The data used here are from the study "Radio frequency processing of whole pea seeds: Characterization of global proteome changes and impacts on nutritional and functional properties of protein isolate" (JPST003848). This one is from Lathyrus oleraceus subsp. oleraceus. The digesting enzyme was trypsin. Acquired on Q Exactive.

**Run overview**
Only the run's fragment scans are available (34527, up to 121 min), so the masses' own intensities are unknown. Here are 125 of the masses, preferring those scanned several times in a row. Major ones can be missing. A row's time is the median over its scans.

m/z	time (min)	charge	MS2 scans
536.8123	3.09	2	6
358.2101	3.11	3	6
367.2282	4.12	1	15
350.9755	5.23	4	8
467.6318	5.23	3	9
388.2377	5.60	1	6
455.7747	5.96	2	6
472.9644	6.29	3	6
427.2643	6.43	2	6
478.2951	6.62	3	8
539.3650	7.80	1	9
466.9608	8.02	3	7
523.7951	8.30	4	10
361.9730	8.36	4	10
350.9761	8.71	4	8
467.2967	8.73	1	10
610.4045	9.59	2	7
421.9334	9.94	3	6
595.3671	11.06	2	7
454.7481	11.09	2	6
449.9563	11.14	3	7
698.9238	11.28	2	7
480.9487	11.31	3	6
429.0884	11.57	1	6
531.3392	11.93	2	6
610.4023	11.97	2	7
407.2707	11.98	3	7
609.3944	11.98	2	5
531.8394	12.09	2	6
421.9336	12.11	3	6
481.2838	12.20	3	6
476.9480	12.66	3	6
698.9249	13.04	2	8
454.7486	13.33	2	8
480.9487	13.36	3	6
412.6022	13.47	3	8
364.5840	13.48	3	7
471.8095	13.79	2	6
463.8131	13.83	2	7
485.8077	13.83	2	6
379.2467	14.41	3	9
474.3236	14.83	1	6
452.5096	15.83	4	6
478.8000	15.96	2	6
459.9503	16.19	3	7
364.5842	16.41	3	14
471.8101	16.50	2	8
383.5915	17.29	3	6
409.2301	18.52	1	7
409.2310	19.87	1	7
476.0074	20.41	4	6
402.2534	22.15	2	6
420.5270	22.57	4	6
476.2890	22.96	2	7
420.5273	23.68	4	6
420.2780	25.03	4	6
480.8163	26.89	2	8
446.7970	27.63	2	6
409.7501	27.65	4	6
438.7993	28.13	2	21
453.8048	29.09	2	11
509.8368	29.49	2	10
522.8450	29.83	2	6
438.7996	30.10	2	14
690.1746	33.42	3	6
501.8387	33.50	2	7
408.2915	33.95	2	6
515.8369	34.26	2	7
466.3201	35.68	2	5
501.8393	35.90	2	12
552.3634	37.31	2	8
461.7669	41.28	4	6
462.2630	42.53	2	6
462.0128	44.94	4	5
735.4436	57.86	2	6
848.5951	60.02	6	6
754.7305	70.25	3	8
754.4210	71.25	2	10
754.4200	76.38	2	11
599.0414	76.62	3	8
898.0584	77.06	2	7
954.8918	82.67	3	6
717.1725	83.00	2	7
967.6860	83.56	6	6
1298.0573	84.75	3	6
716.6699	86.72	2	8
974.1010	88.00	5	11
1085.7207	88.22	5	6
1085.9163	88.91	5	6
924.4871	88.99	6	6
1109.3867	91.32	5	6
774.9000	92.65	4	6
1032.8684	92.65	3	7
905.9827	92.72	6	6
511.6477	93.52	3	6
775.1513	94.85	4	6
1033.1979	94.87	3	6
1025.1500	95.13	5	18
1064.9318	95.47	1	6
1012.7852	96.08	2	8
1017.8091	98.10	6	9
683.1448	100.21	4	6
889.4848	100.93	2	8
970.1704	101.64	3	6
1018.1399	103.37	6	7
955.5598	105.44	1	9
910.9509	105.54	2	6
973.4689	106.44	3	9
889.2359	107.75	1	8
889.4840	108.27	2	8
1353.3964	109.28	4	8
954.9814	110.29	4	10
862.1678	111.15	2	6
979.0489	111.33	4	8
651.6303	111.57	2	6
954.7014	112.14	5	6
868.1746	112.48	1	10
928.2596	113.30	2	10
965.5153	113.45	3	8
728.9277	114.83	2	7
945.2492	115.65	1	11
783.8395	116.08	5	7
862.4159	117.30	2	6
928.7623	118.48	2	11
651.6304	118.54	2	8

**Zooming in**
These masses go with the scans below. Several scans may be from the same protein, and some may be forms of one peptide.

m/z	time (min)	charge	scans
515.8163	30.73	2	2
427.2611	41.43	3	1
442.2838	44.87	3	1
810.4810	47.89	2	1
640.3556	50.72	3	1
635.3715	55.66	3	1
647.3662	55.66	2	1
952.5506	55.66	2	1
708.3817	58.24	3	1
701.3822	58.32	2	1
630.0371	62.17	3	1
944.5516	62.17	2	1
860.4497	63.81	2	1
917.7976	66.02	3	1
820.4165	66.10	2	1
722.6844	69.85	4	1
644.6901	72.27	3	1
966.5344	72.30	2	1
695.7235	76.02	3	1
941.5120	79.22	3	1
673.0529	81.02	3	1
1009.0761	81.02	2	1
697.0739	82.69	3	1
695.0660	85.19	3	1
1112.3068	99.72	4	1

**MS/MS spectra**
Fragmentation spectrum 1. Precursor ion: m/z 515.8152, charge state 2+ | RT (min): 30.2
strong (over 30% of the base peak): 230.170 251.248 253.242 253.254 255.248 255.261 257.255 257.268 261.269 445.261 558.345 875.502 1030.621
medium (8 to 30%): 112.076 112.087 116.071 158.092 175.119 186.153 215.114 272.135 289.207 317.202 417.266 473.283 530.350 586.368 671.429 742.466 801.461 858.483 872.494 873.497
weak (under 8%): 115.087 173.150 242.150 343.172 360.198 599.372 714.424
Proposed peptides:
- [TMT6plex]-SQILAGGR, very strong, 99%
What each peak is:
ion	m/z
imm(R-NH3)	112.087
y1-NH3	158.092
y1	175.119
y2-NH3	215.114
cleaved tag	230.170
internal LAG	242.150
y3-NH3	272.135
a1	289.207
b1	317.202
y4-NH3	343.172
y4	360.198
a2	417.266
b2	445.261
y5	473.283
a3	530.350
b3	558.345
y6	586.368
b4	671.429
y7	714.424
b5	742.466
precursor	1030.621

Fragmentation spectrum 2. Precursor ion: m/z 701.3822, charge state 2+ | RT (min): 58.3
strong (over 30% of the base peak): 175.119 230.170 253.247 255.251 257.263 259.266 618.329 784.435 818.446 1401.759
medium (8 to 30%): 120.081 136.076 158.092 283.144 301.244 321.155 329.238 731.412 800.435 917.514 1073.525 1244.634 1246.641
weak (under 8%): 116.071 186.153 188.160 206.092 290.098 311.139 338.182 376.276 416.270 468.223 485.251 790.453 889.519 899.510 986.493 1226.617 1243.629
Proposed peptides:
- [TMT6plex]-VSSDLSVFYR, very strong, 99%
What each peak is:
ion	m/z
imm(F)	120.081
imm(Y)	136.076
y1-NH3	158.092
y1	175.119
cleaved tag	230.170
internal FY-CO	283.144
internal SSD	290.098
a1	301.244
internal FY	311.139
y2-NH3	321.155
b1	329.238
y2	338.182
b2	416.270
y3-NH3	468.223
y3	485.251
b4	618.329
b5	731.412
y6	784.435
a6	790.453
b6-H2O	800.435
b6	818.446
a7	889.519
b7-H2O	899.510
b7	917.514
y8	986.493
y9	1073.525
precursor	1401.759

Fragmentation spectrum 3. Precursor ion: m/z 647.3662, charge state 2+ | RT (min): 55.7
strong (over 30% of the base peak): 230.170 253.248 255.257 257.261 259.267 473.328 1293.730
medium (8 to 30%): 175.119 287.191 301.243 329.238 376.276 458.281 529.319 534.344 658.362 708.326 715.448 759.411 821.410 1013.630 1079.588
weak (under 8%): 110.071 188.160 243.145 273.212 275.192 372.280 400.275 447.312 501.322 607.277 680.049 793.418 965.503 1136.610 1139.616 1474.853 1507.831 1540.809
Proposed peptides:
- [+229.1629]-VEC[+45.9877]TIPK[+229.1629], strong, 90%
What each peak is:
ion	m/z
cleaved tag	230.170
a1	301.243
b1	329.238
y1	376.276
b2	458.281
y2	473.328
b3	607.277
b4	708.326
a5	793.418
b5	821.410
y6	965.503
precursor	1293.730

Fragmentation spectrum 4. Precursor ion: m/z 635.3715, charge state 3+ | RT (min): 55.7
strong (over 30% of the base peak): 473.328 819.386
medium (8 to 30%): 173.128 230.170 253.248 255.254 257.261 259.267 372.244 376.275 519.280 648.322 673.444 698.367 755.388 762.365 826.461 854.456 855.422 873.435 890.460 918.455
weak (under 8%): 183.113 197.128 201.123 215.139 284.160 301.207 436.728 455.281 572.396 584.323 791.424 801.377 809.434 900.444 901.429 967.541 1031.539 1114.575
Proposed peptides:
- [TMT6plex]-AAM[Oxidation]ENGVLTVTVPK[TMT6plex], moderate, 80%
What each peak is:
ion	m/z
internal TV-CO	173.128
internal TV-H2O	183.113
internal VP	197.128
internal TV	201.123
internal LT	215.139
cleaved tag	230.170
b1	301.207
b2	372.244
y1	376.275
b3-CH4SO	455.281
y2	473.328
b3	519.280
y3	572.396
b4-CH4SO	584.323
b4	648.322
y4	673.444
b5-CH4SO	698.367
b6-CH4SO	755.388
b5	762.365
b6-H2O	801.377
b6	819.386
b7-CH4SO	854.456
a7	890.460
b7-H2O	900.444
b7-NH3	901.429
b7	918.455
b8-CH4SO	967.541
b8	1031.539
b9-H2O	1114.575

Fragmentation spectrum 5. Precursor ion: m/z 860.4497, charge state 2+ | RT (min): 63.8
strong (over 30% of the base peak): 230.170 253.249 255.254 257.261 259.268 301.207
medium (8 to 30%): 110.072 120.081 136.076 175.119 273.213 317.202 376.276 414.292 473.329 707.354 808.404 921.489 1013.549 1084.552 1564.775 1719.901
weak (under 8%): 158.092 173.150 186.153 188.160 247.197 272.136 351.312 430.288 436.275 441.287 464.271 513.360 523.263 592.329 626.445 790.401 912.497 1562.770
Proposed peptides:
- [TMT6plex]-AYQDTLYLFSNR, very strong, 99%
What each peak is:
ion	m/z
imm(F)	120.081
imm(Y)	136.076
y1-NH3	158.092
y1	175.119
cleaved tag	230.170
y2-NH3	272.136
a1	273.213
b1	301.207
a2	436.275
b2	464.271
y4	523.263
b3	592.329
b4	707.354
b5-H2O	790.401
b5	808.404
y7	912.497
b6	921.489
y8	1013.549
b7	1084.552
precursor	1719.901

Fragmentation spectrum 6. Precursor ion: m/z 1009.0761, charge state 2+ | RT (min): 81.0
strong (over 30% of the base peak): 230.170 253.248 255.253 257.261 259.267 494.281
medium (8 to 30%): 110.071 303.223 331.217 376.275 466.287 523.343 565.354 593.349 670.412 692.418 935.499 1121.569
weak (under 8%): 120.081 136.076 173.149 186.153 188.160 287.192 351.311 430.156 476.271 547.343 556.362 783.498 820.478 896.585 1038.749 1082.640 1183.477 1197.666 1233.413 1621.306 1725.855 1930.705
Proposed peptides:
- [TMT6plex]-TYVVQDADIIFFK[TMT6plex], very strong, 99%
What each peak is:
ion	m/z
imm(F)	120.081
imm(Y)	136.076
cleaved tag	230.170
a1	303.223
b1	331.217
y1	376.275
internal QDAD	430.156
a2	466.287
b2-H2O	476.271
b2	494.281
y2	523.343
a3	565.354
b3	593.349
y3	670.412
b4	692.418
y4	783.498
b5	820.478
y5	896.585
b6	935.499
y7	1082.640
b8	1121.569
y8	1197.666

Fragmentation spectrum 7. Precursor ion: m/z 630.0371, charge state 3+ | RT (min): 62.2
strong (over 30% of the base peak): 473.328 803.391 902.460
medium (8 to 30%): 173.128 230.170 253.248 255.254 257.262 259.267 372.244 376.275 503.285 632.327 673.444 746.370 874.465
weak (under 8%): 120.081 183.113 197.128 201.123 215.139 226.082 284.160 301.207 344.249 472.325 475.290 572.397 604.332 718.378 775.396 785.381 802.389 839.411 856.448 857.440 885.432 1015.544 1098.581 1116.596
Proposed peptides:
- [TMT6plex]-AAMENGVLTVTVPK[TMT6plex], very strong, 99%
What each peak is:
ion	m/z
internal TV-CO	173.128
internal TV-H2O	183.113
internal VP	197.128
internal TV	201.123
internal LT	215.139
cleaved tag	230.170
b1	301.207
a2	344.249
b2	372.244
y1	376.275
y2	473.328
a3	475.290
b3	503.285
y3	572.397
a4	604.332
b4	632.327
y4	673.444
a5	718.378
b5	746.370
a6	775.396
b6-H2O	785.381
b6	803.391
a7	874.465
b7-NH3	885.432
b7	902.460
b8	1015.544
b9-H2O	1098.581
b9	1116.596

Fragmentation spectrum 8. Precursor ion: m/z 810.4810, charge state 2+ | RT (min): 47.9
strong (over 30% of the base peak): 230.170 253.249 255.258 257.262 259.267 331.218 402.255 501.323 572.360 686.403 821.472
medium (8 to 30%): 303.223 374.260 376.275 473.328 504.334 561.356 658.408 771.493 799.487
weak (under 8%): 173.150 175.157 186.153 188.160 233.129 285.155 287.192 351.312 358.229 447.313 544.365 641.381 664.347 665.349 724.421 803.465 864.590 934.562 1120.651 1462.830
Proposed peptides:
- [TMT6plex]-TAVANIPYGGAK[TMT6plex], very strong, 99%
What each peak is:
ion	m/z
cleaved tag	230.170
internal VAN	285.155
a1	303.223
b1	331.218
a2	374.260
y1	376.275
b2	402.255
y2	447.313
a3	473.328
b3	501.323
y3	504.334
a4	544.365
y4	561.356
b4	572.360
a5	658.408
b5	686.403
y5	724.421
a6	771.493
b6	799.487
y6	821.472
y7	934.562

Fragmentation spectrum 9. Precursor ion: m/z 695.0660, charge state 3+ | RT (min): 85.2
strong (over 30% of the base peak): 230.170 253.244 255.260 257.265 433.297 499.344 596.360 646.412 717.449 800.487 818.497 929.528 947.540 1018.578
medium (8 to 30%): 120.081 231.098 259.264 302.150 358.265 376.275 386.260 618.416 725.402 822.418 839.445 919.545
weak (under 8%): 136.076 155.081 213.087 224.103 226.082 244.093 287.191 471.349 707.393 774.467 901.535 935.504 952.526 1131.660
Proposed peptides:
- [TMT6plex]-GVLFATEALLNEYGK[TMT6plex], very strong, 99%
What each peak is:
ion	m/z
imm(F)	120.081
imm(Y)	136.076
internal TE-H2O	213.087
internal NE-H2O	226.082
cleaved tag	230.170
internal TE	231.098
internal NE	244.093
b1	287.191
a2	358.265
y1	376.275
b2	386.260
y2	433.297
a3	471.349
b3	499.344
y3	596.360
a4	618.416
b4	646.412
y4-H2O	707.393
b5	717.449
y4	725.402
b6-H2O	800.487
b6	818.497
y5-NH3	822.418
y5	839.445
a7	919.545
b7-H2O	929.528
y6-NH3	935.504
b7	947.540
y6	952.526
b8	1018.578
b9	1131.660

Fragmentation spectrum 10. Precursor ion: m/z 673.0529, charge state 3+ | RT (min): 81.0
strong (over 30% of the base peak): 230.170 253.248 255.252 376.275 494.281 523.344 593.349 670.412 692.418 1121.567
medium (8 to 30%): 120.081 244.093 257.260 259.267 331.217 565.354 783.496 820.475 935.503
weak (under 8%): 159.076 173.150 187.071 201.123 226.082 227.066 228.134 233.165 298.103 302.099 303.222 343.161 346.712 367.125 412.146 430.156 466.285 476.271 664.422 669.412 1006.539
The same neutral mass as scan 6, at another charge and at about the same time. Recurring here: that scan's b4, b5, b6, b8, y1, y2, y3 and y4.
Proposed peptides:
- [TMT6plex]-TYVVQDADIIFFK[TMT6plex], very strong, 99%
What each peak is:
ion	m/z
imm(F)	120.081
internal DA-CO	159.076
internal DA	187.071
internal VQ	228.134
cleaved tag	230.170
internal QD	244.093
internal DAD	302.099
a1	303.222
b1	331.217
internal VQD	343.161
y1	376.275
internal QDAD	430.156
a2	466.285
b2-H2O	476.271
b2	494.281
y2	523.344
a3	565.354
b3	593.349
a4	664.422
y3	670.412
b4	692.418
y4	783.496
b5	820.475
b6	935.503
b7	1006.539
b8	1121.567

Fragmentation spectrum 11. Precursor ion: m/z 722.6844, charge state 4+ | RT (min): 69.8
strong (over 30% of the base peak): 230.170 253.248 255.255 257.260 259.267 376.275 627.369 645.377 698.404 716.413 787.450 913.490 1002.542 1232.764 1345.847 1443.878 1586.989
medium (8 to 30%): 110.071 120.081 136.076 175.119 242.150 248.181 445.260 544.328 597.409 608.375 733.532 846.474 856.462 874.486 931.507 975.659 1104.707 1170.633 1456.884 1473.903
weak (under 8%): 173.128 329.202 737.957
Proposed peptides:
- [TMT6plex]-SQVTAASGAVSLIQIQEELK[TMT6plex]K[TMT6plex], very strong, 99%
What each peak is:
ion	m/z
cleaved tag	230.170
internal IQ	242.150
y1	376.275
b2	445.260
b3	544.328
y6-NH3++	608.375
b4-H2O	627.369
b4	645.377
b5-H2O	698.404
b5	716.413
y2	733.532
b6	787.450
b7	874.486
b8-H2O	913.490
b8	931.507
y4	975.659
b9	1002.542
y5	1104.707
b11-H2O	1170.633
y6	1232.764
y7	1345.847
y8-NH3	1456.884
y8	1473.903
y9	1586.989

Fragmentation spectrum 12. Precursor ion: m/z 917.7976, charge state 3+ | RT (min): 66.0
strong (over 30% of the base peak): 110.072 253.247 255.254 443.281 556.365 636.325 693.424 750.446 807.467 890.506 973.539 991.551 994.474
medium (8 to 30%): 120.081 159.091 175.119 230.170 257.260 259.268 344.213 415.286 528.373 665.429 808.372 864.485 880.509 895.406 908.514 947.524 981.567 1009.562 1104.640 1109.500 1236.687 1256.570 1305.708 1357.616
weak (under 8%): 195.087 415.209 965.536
Proposed peptides:
- [TMT6plex]-NVLHGGTTLNSATFDVSGDGFWAR, very strong, 99%
What each peak is:
ion	m/z
imm(H)	110.072
imm(F)	120.081
imm(W)	159.091
y1	175.119
internal HG	195.087
cleaved tag	230.170
b1	344.213
y3-NH3	415.209
a2	415.286
b2	443.281
a3	528.373
b3	556.365
y5	636.325
a4	665.429
b4	693.424
b5	750.446
b6	807.467
y7	808.372
b7-H2O	890.506
y8	895.406
b7	908.514
a8	981.567
b8-H2O	991.551
y9	994.474
b8	1009.562
b9-H2O	1104.640
y10	1109.500
b10	1236.687
y11	1256.570
b11-H2O	1305.708
y12	1357.616

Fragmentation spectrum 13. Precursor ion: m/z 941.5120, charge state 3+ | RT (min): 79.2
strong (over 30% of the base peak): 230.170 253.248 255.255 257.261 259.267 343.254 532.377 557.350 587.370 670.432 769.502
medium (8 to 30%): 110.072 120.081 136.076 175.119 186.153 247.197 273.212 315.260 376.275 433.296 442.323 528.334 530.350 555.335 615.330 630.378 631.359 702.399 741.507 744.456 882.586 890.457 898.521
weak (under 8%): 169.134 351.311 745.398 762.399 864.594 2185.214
Proposed peptides:
- [TMT6plex]-AAENFQLLGEAYQVLSDPDK[TMT6plex]R, strong, 90%
What each peak is:
ion	m/z
imm(F)	120.081
imm(Y)	136.076
y1	175.119
cleaved tag	230.170
a1	273.212
y2	532.377
b4	615.330
y3-NH3	630.378
y4	744.456
b5	762.399
b6	890.457

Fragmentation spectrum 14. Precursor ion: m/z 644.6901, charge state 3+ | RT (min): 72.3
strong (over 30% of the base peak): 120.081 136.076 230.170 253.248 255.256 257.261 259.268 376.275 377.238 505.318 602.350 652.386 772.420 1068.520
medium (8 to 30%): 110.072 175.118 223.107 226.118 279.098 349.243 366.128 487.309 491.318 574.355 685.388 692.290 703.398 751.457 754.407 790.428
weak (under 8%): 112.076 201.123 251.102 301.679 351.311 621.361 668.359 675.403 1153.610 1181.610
Proposed peptides:
- [TMT6plex]-FPQTSYDLVFEK[TMT6plex], very strong, 99%
What each peak is:
ion	m/z
imm(F)	120.081
imm(Y)	136.076
internal SY-CO	223.107
internal PQ	226.118
cleaved tag	230.170
internal SY	251.102
internal YD	279.098
a1	349.243
internal SYD	366.128
y1	376.275
b1	377.238
y2-H2O	487.309
y2	505.318
a3	574.355
b3	602.350
y3	652.386
a4	675.403
b4-H2O	685.388
internal PQTSYD	692.290
b4	703.398
y4	751.457
b5-H2O	772.420
b5	790.428
b7	1068.520
a8	1153.610
b8	1181.610

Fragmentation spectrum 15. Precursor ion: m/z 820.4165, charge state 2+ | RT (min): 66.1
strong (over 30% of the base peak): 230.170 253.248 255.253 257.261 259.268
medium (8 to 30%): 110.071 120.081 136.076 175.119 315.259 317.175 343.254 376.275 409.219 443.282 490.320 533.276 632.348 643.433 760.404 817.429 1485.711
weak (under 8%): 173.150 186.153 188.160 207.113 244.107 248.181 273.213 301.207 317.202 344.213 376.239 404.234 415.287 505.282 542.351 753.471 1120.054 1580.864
Proposed peptides:
- [TMT6plex]-SSEVQGWLDSFR, very strong, 99%
What each peak is:
ion	m/z
imm(F)	120.081
y1	175.119
cleaved tag	230.170
b1	317.202
a2	376.239
b2	404.234
y3	409.219
a3	505.282
b3	533.276
b4	632.348
b5	760.404
b6	817.429

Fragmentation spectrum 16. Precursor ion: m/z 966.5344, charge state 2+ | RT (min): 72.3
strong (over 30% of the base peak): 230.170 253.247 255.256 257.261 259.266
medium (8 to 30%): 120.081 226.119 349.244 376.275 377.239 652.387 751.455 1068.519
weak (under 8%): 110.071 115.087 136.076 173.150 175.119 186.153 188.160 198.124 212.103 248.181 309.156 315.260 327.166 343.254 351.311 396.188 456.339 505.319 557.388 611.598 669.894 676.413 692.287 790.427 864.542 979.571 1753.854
Same neutral mass as scan 14, in a different charge state and at about the same time. Recurring here: that scan's b1, b5, b7, y1, y2, y3 and y4.
Proposed peptides:
- [TMT6plex]-FPQTSYDLVFEK[TMT6plex], very strong, 99%
What each peak is:
ion	m/z
imm(F)	120.081
imm(Y)	136.076
cleaved tag	230.170
internal PQT-H2O	309.156
internal PQT	327.166
a1	349.244
y1	376.275
b1	377.239
y2	505.319
y3	652.387
internal PQTSYD	692.287
y4	751.455
b5	790.427
y5	864.542
y6	979.571
b7	1068.519

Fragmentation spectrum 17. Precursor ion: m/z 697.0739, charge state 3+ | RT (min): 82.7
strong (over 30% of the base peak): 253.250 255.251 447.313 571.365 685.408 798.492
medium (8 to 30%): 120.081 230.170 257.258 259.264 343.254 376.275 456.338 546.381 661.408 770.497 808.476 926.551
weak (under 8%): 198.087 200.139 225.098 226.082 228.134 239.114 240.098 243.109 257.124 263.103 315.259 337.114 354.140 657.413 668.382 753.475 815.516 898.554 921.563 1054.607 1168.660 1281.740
Proposed peptides:
- [TMT6plex]-LLDNIQQNLFDVAK[TMT6plex], very strong, 99%
What each peak is:
ion	m/z
imm(F)	120.081
internal NI-CO	200.139
internal NI	228.134
cleaved tag	230.170
internal QN	243.109
internal QQ	257.124
internal FD	263.103
a1	315.259
b1	343.254
y1	376.275
y2	447.313
b2	456.338
y3	546.381
b3	571.365
a4	657.413
y4	661.408
b4-NH3	668.382
b4	685.408
a5	770.497
b5	798.492
y5	808.476
a6	898.554
y6	921.563
b6	926.551
b7	1054.607
b8	1168.660
b9	1281.740

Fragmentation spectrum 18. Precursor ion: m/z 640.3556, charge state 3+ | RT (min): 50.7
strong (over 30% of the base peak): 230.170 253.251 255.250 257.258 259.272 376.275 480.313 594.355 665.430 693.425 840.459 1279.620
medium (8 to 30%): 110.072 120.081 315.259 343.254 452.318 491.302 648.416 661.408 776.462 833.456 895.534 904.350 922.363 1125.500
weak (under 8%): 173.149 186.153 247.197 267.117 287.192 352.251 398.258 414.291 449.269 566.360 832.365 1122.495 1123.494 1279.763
Proposed peptides:
- [TMT6plex]-LHNVM[Oxidation]FVGDGIDK[TMT6plex], very strong, 99%
What each peak is:
ion	m/z
imm(H)	110.072
imm(F)	120.081
cleaved tag	230.170
a1	315.259
b1	343.254
y1	376.275
a2	452.318
b2	480.313
y2	491.302
a3	566.360
b3	594.355
y4	661.408
a4	665.430
b4	693.425
b5-CH4SO	776.462
y6	833.456
b5	840.459

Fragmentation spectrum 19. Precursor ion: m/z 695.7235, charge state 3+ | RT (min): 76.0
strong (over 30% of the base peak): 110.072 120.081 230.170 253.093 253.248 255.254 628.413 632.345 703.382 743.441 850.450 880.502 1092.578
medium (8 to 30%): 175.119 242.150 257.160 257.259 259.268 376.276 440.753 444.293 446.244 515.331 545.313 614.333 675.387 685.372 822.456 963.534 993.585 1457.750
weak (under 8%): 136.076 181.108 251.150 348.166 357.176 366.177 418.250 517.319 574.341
Proposed peptides:
- [TMT6plex]-SEVSAFLEIHDIAGLVR, very strong, 99%
What each peak is:
ion	m/z
imm(H)	110.072
imm(F)	120.081
y1	175.119
cleaved tag	230.170
internal IAG	242.150
internal IH	251.150
internal HD	253.093
y2-NH3	257.160
internal DIAG	357.176
internal IHD	366.177
a2	418.250
y8++	440.753
y4	444.293
b2	446.244
y5	515.331
a3	517.319
b3	545.313
b4-H2O	614.333
y6	628.413
b4	632.345
a5	675.387
b5-H2O	685.372
b5	703.382
y7	743.441
a6	822.456
b6	850.450
y8	880.502
b7	963.534
y9	993.585
b8	1092.578
b11	1457.750

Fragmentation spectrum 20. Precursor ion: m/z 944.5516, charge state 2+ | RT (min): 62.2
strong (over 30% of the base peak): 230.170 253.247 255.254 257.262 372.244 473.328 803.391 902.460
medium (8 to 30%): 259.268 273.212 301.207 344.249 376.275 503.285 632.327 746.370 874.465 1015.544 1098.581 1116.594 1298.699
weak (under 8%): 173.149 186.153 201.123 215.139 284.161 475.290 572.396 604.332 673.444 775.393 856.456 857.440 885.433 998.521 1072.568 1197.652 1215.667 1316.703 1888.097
The same neutral mass as scan 7, at another charge and at about the same time. Shared peaks include scan 7's b6, b7, b8, b9, y1, y2, y3 and y4.
Proposed peptides:
- [TMT6plex]-AAMENGVLTVTVPK[TMT6plex], very strong, 99%
What each peak is:
ion	m/z
internal TV	201.123
internal LT	215.139
cleaved tag	230.170
a1	273.212
b1	301.207
a2	344.249
b2	372.244
y1	376.275
y2	473.328
a3	475.290
b3	503.285
y3	572.396
a4	604.332
b4	632.327
y4	673.444
b5	746.370
a6	775.393
b6	803.391
a7	874.465
b7-NH3	885.433
b7	902.460
b8-NH3	998.521
b8	1015.544
b9-H2O	1098.581
b9	1116.594
b10-H2O	1197.652
b10	1215.667
b11-H2O	1298.699
b11	1316.703
precursor	1888.097

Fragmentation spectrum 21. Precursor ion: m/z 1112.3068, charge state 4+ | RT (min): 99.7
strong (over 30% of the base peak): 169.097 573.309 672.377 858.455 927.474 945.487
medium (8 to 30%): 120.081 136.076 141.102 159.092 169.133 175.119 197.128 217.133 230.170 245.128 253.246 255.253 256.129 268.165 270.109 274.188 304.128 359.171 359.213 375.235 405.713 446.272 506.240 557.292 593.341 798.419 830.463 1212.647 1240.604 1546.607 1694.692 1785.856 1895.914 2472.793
Proposed peptides:
- [TMT6plex]-EVDVWSPAVYGTEVPVAPFNFQTLSQDQSNGNFFATVR, strong, 90%
What each peak is:
ion	m/z
imm(F)	120.081
imm(Y)	136.076
internal PA-CO	141.102
imm(W)	159.092
internal PA	169.097
internal VP-CO	169.133
y1	175.119
internal VP	197.128
internal PF-CO	217.133
cleaved tag	230.170
internal PF	245.128
internal SPA	256.129
internal PAV	268.165
y2	274.188
internal PFN	359.171
b1	359.213
y3	375.235
y4	446.272
internal PFNF	506.240
b3	573.309
y5	593.341
b4	672.377
a5	830.463
b5	858.455
b6-H2O	927.474
b6	945.487
b9	1212.647
y11	1240.604
y33-H2O++	1785.856

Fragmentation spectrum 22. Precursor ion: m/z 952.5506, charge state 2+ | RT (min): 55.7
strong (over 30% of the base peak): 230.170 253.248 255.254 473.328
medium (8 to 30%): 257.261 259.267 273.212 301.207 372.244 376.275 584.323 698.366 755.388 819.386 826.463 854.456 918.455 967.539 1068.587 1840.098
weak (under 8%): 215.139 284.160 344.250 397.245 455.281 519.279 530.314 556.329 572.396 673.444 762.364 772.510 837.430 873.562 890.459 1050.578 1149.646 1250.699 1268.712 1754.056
Relative to scan 7, this peptide measures about 16.00 Da heavier. The peaks in common include that scan's b1, b2, y1, y2, y3 and y4. Shifted by that mass: that scan's b3 to 519.279, b5 to 762.364, b6 to 819.386, b7 to 918.455.
Proposed peptides:
- [TMT6plex]-AAM[Oxidation]ENGVLTVTVPK[TMT6plex], strong, 95%
What each peak is:
ion	m/z
cleaved tag	230.170
a1	273.212
b1	301.207
a2	344.250
b2	372.244
y1	376.275
internal VTVP	397.245
b3-CH4SO	455.281
y2	473.328
b3	519.279
y3	572.396
b4-CH4SO	584.323
y4	673.444
b5-CH4SO	698.366
b6-CH4SO	755.388
b5	762.364
y5	772.510
b6	819.386
b7-CH4SO	854.456
y6	873.562
a7	890.459
b7	918.455
b8-CH4SO	967.539
b9-CH4SO	1068.587
b11-CH4SO	1268.712

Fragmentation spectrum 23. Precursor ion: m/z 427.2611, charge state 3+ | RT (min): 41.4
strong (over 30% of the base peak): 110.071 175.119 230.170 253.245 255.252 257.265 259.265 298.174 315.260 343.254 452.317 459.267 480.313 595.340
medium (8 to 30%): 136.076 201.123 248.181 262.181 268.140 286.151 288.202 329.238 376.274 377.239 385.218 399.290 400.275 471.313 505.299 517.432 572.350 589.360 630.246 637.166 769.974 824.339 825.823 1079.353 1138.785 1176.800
Proposed peptides:
- [TMT6plex]-IHDLIGVQR, strong, 90%
What each peak is:
ion	m/z
imm(H)	110.071
y1	175.119
cleaved tag	230.170
y2-NH3	286.151
b3++	298.174
a1	315.260
b1	343.254
y3-NH3	385.218
a2	452.317
y4	459.267
b2	480.313
y5	572.350
b3	595.340

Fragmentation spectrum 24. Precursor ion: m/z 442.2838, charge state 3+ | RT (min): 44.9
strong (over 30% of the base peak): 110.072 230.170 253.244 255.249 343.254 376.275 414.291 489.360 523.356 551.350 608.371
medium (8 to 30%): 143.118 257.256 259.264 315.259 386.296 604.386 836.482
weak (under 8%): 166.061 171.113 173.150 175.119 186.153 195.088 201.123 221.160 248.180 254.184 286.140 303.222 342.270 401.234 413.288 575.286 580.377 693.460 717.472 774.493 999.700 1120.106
Proposed peptides:
- [TMT6plex]-LAHGLDLK[TMT6plex], very strong, 99%
What each peak is:
ion	m/z
imm(H)	110.072
internal GL-CO	143.118
internal GL	171.113
internal HG	195.088
cleaved tag	230.170
internal GLD	286.140
a1	315.259
b1	343.254
y1	376.275
a2	386.296
b2	414.291
y2	489.360
a3	523.356
b3	551.350
a4	580.377
y3	604.386
b4	608.371
y4	717.472
y5	774.493
b6	836.482

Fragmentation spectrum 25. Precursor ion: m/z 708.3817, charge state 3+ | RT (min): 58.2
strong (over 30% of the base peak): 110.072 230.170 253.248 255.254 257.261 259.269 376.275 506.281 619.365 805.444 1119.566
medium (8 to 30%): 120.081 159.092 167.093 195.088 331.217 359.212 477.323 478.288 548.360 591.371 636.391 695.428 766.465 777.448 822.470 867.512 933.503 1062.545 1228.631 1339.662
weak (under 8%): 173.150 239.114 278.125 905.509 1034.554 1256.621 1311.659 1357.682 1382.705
Proposed peptides:
- [TMT6plex]-EFLWQEGHTAFATK[TMT6plex], very strong, 99%
What each peak is:
ion	m/z
imm(H)	110.072
imm(F)	120.081
imm(W)	159.092
internal GH-CO	167.093
internal GH	195.088
cleaved tag	230.170
internal HT	239.114
a1	331.217
b1	359.212
y1	376.275
y2	477.323
a2	478.288
b2	506.281
y3	548.360
a3	591.371
b3	619.365
y4	695.428
y5	766.465
a4	777.448
b4	805.444
y6	867.512
a5	905.509
b5	933.503
a6	1034.554
b6	1062.545
b7	1119.566
a8	1228.631
b8	1256.621
b9-H2O	1339.662
b9	1357.682

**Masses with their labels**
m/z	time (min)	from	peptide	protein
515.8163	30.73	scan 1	[TMT6plex]-SQILAGGR	Succinate--CoA ligase [ADP-forming] subunit beta, mitochondrial (A0A9D4W4K5)
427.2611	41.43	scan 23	[TMT6plex]-IHDLIGVQR	a variant or close relative of Glutamate dehydrogenase (A0A9D4XVG4)
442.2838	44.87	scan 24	[TMT6plex]-LAHGLDLK[TMT6plex]	Signal recognition particle subunit SRP72 (A0A9D4VM97)
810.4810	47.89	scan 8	[TMT6plex]-TAVANIPYGGAK[TMT6plex]	Glutamate dehydrogenase (A0A9D4XVG4)
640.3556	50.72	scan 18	[TMT6plex]-LHNVM[Oxidation]FVGDGIDK[TMT6plex]	Pectinesterase (A0A9D4VWF3)
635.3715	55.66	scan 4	[TMT6plex]-AAM[Oxidation]ENGVLTVTVPK[TMT6plex] (uncertain)	Pisum sativum 17.9 kDa heat shock protein (hsp17.9) (Q41028), if the peptide is right
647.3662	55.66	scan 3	[+229.1629]-VEC[+45.9877]TIPK[+229.1629]	Glutamate dehydrogenase (A0A9D4XVG4)
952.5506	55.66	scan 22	[TMT6plex]-AAM[Oxidation]ENGVLTVTVPK[TMT6plex]	Pisum sativum 17.9 kDa heat shock protein (hsp17.9) (Q41028)
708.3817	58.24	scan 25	[TMT6plex]-EFLWQEGHTAFATK[TMT6plex]	proline--tRNA ligase (A0A9D4XU55)
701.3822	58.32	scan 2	[TMT6plex]-VSSDLSVFYR	Pectinesterase (A0A9D4VWF3)
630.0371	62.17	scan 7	[TMT6plex]-AAMENGVLTVTVPK[TMT6plex]	Pisum sativum 17.9 kDa heat shock protein (hsp17.9) (Q41028)
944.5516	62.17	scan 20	[TMT6plex]-AAMENGVLTVTVPK[TMT6plex]	Pisum sativum 17.9 kDa heat shock protein (hsp17.9) (Q41028)
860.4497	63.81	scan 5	[TMT6plex]-AYQDTLYLFSNR	Pectinesterase (A0A9D4VWF3)
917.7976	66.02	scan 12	[TMT6plex]-NVLHGGTTLNSATFDVSGDGFWAR	Pectinesterase (A0A9D4VWF3)
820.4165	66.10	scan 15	[TMT6plex]-SSEVQGWLDSFR	Signal recognition particle subunit SRP72 (A0A9D4VM97)
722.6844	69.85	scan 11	[TMT6plex]-SQVTAASGAVSLIQIQEELK[TMT6plex]K[TMT6plex]	J domain-containing protein (A0A9D5ATJ2)
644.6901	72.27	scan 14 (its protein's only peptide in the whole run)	[TMT6plex]-FPQTSYDLVFEK[TMT6plex]	C2H2-type domain-containing protein (A0A9D4XVA7) (rests on one peptide)
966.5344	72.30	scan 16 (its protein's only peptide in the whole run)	[TMT6plex]-FPQTSYDLVFEK[TMT6plex]	C2H2-type domain-containing protein (A0A9D4XVA7) (rests on one peptide)
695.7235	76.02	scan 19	[TMT6plex]-SEVSAFLEIHDIAGLVR	Obg-like ATPase 1 (A0A9D5BN33)
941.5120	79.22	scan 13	[TMT6plex]-AAENFQLLGEAYQVLSDPDK[TMT6plex]R	J domain-containing protein (A0A9D5ATJ2)
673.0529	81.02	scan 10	[TMT6plex]-TYVVQDADIIFFK[TMT6plex]	Obg-like ATPase 1 (A0A9D5BN33)
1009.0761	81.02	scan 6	[TMT6plex]-TYVVQDADIIFFK[TMT6plex]	Obg-like ATPase 1 (A0A9D5BN33)
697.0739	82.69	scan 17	[TMT6plex]-LLDNIQQNLFDVAK[TMT6plex]	proline--tRNA ligase (A0A9D4XU55)
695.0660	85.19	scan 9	[TMT6plex]-GVLFATEALLNEYGK[TMT6plex]	Glutamate dehydrogenase (A0A9D4XVG4)
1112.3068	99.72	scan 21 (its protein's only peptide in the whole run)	[TMT6plex]-EVDVWSPAVYGTEVPVAPFNFQTLSQDQSNGNFFATVR	Late embryogenesis abundant protein LEA-2 subgroup domain-containing protein (A0A9D5A5P2) (rests on one peptide)

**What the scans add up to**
- Scans 2, 5, 12 and 18: 4 peptides of Pectinesterase (KIW84_076417, A0A9D4VWF3). These scans cover residues 227-239, 247-270, 290-299 and 304-315 of its 490 residues.
- Scans 3, 8, 9 and 23: 4 peptides of Glutamate dehydrogenase (KIW84_032986, A0A9D4XVG4) or of its close relatives.
- Scans 6, 10 and 19: 2 peptides of Obg-like ATPase 1 (KIW84_014590, A0A9D5BN33). These scans cover residues 84-100 and 373-385 of its 394 residues.
- Scans 11 and 13: 2 peptides of J domain-containing protein (KIW84_044909, A0A9D5ATJ2). These scans cover residues 44-64 and 222-242 of its 339 residues.
- Scans 15 and 24: 2 peptides of Signal recognition particle subunit SRP72 (KIW84_072006, A0A9D4VM97). These scans cover residues 161-172 and 301-308 of its 669 residues.
- Scans 17 and 25: 2 peptides of proline--tRNA ligase (KIW84_030807, A0A9D4XU55). These scans cover residues 202-215 and 434-447 of its 533 residues.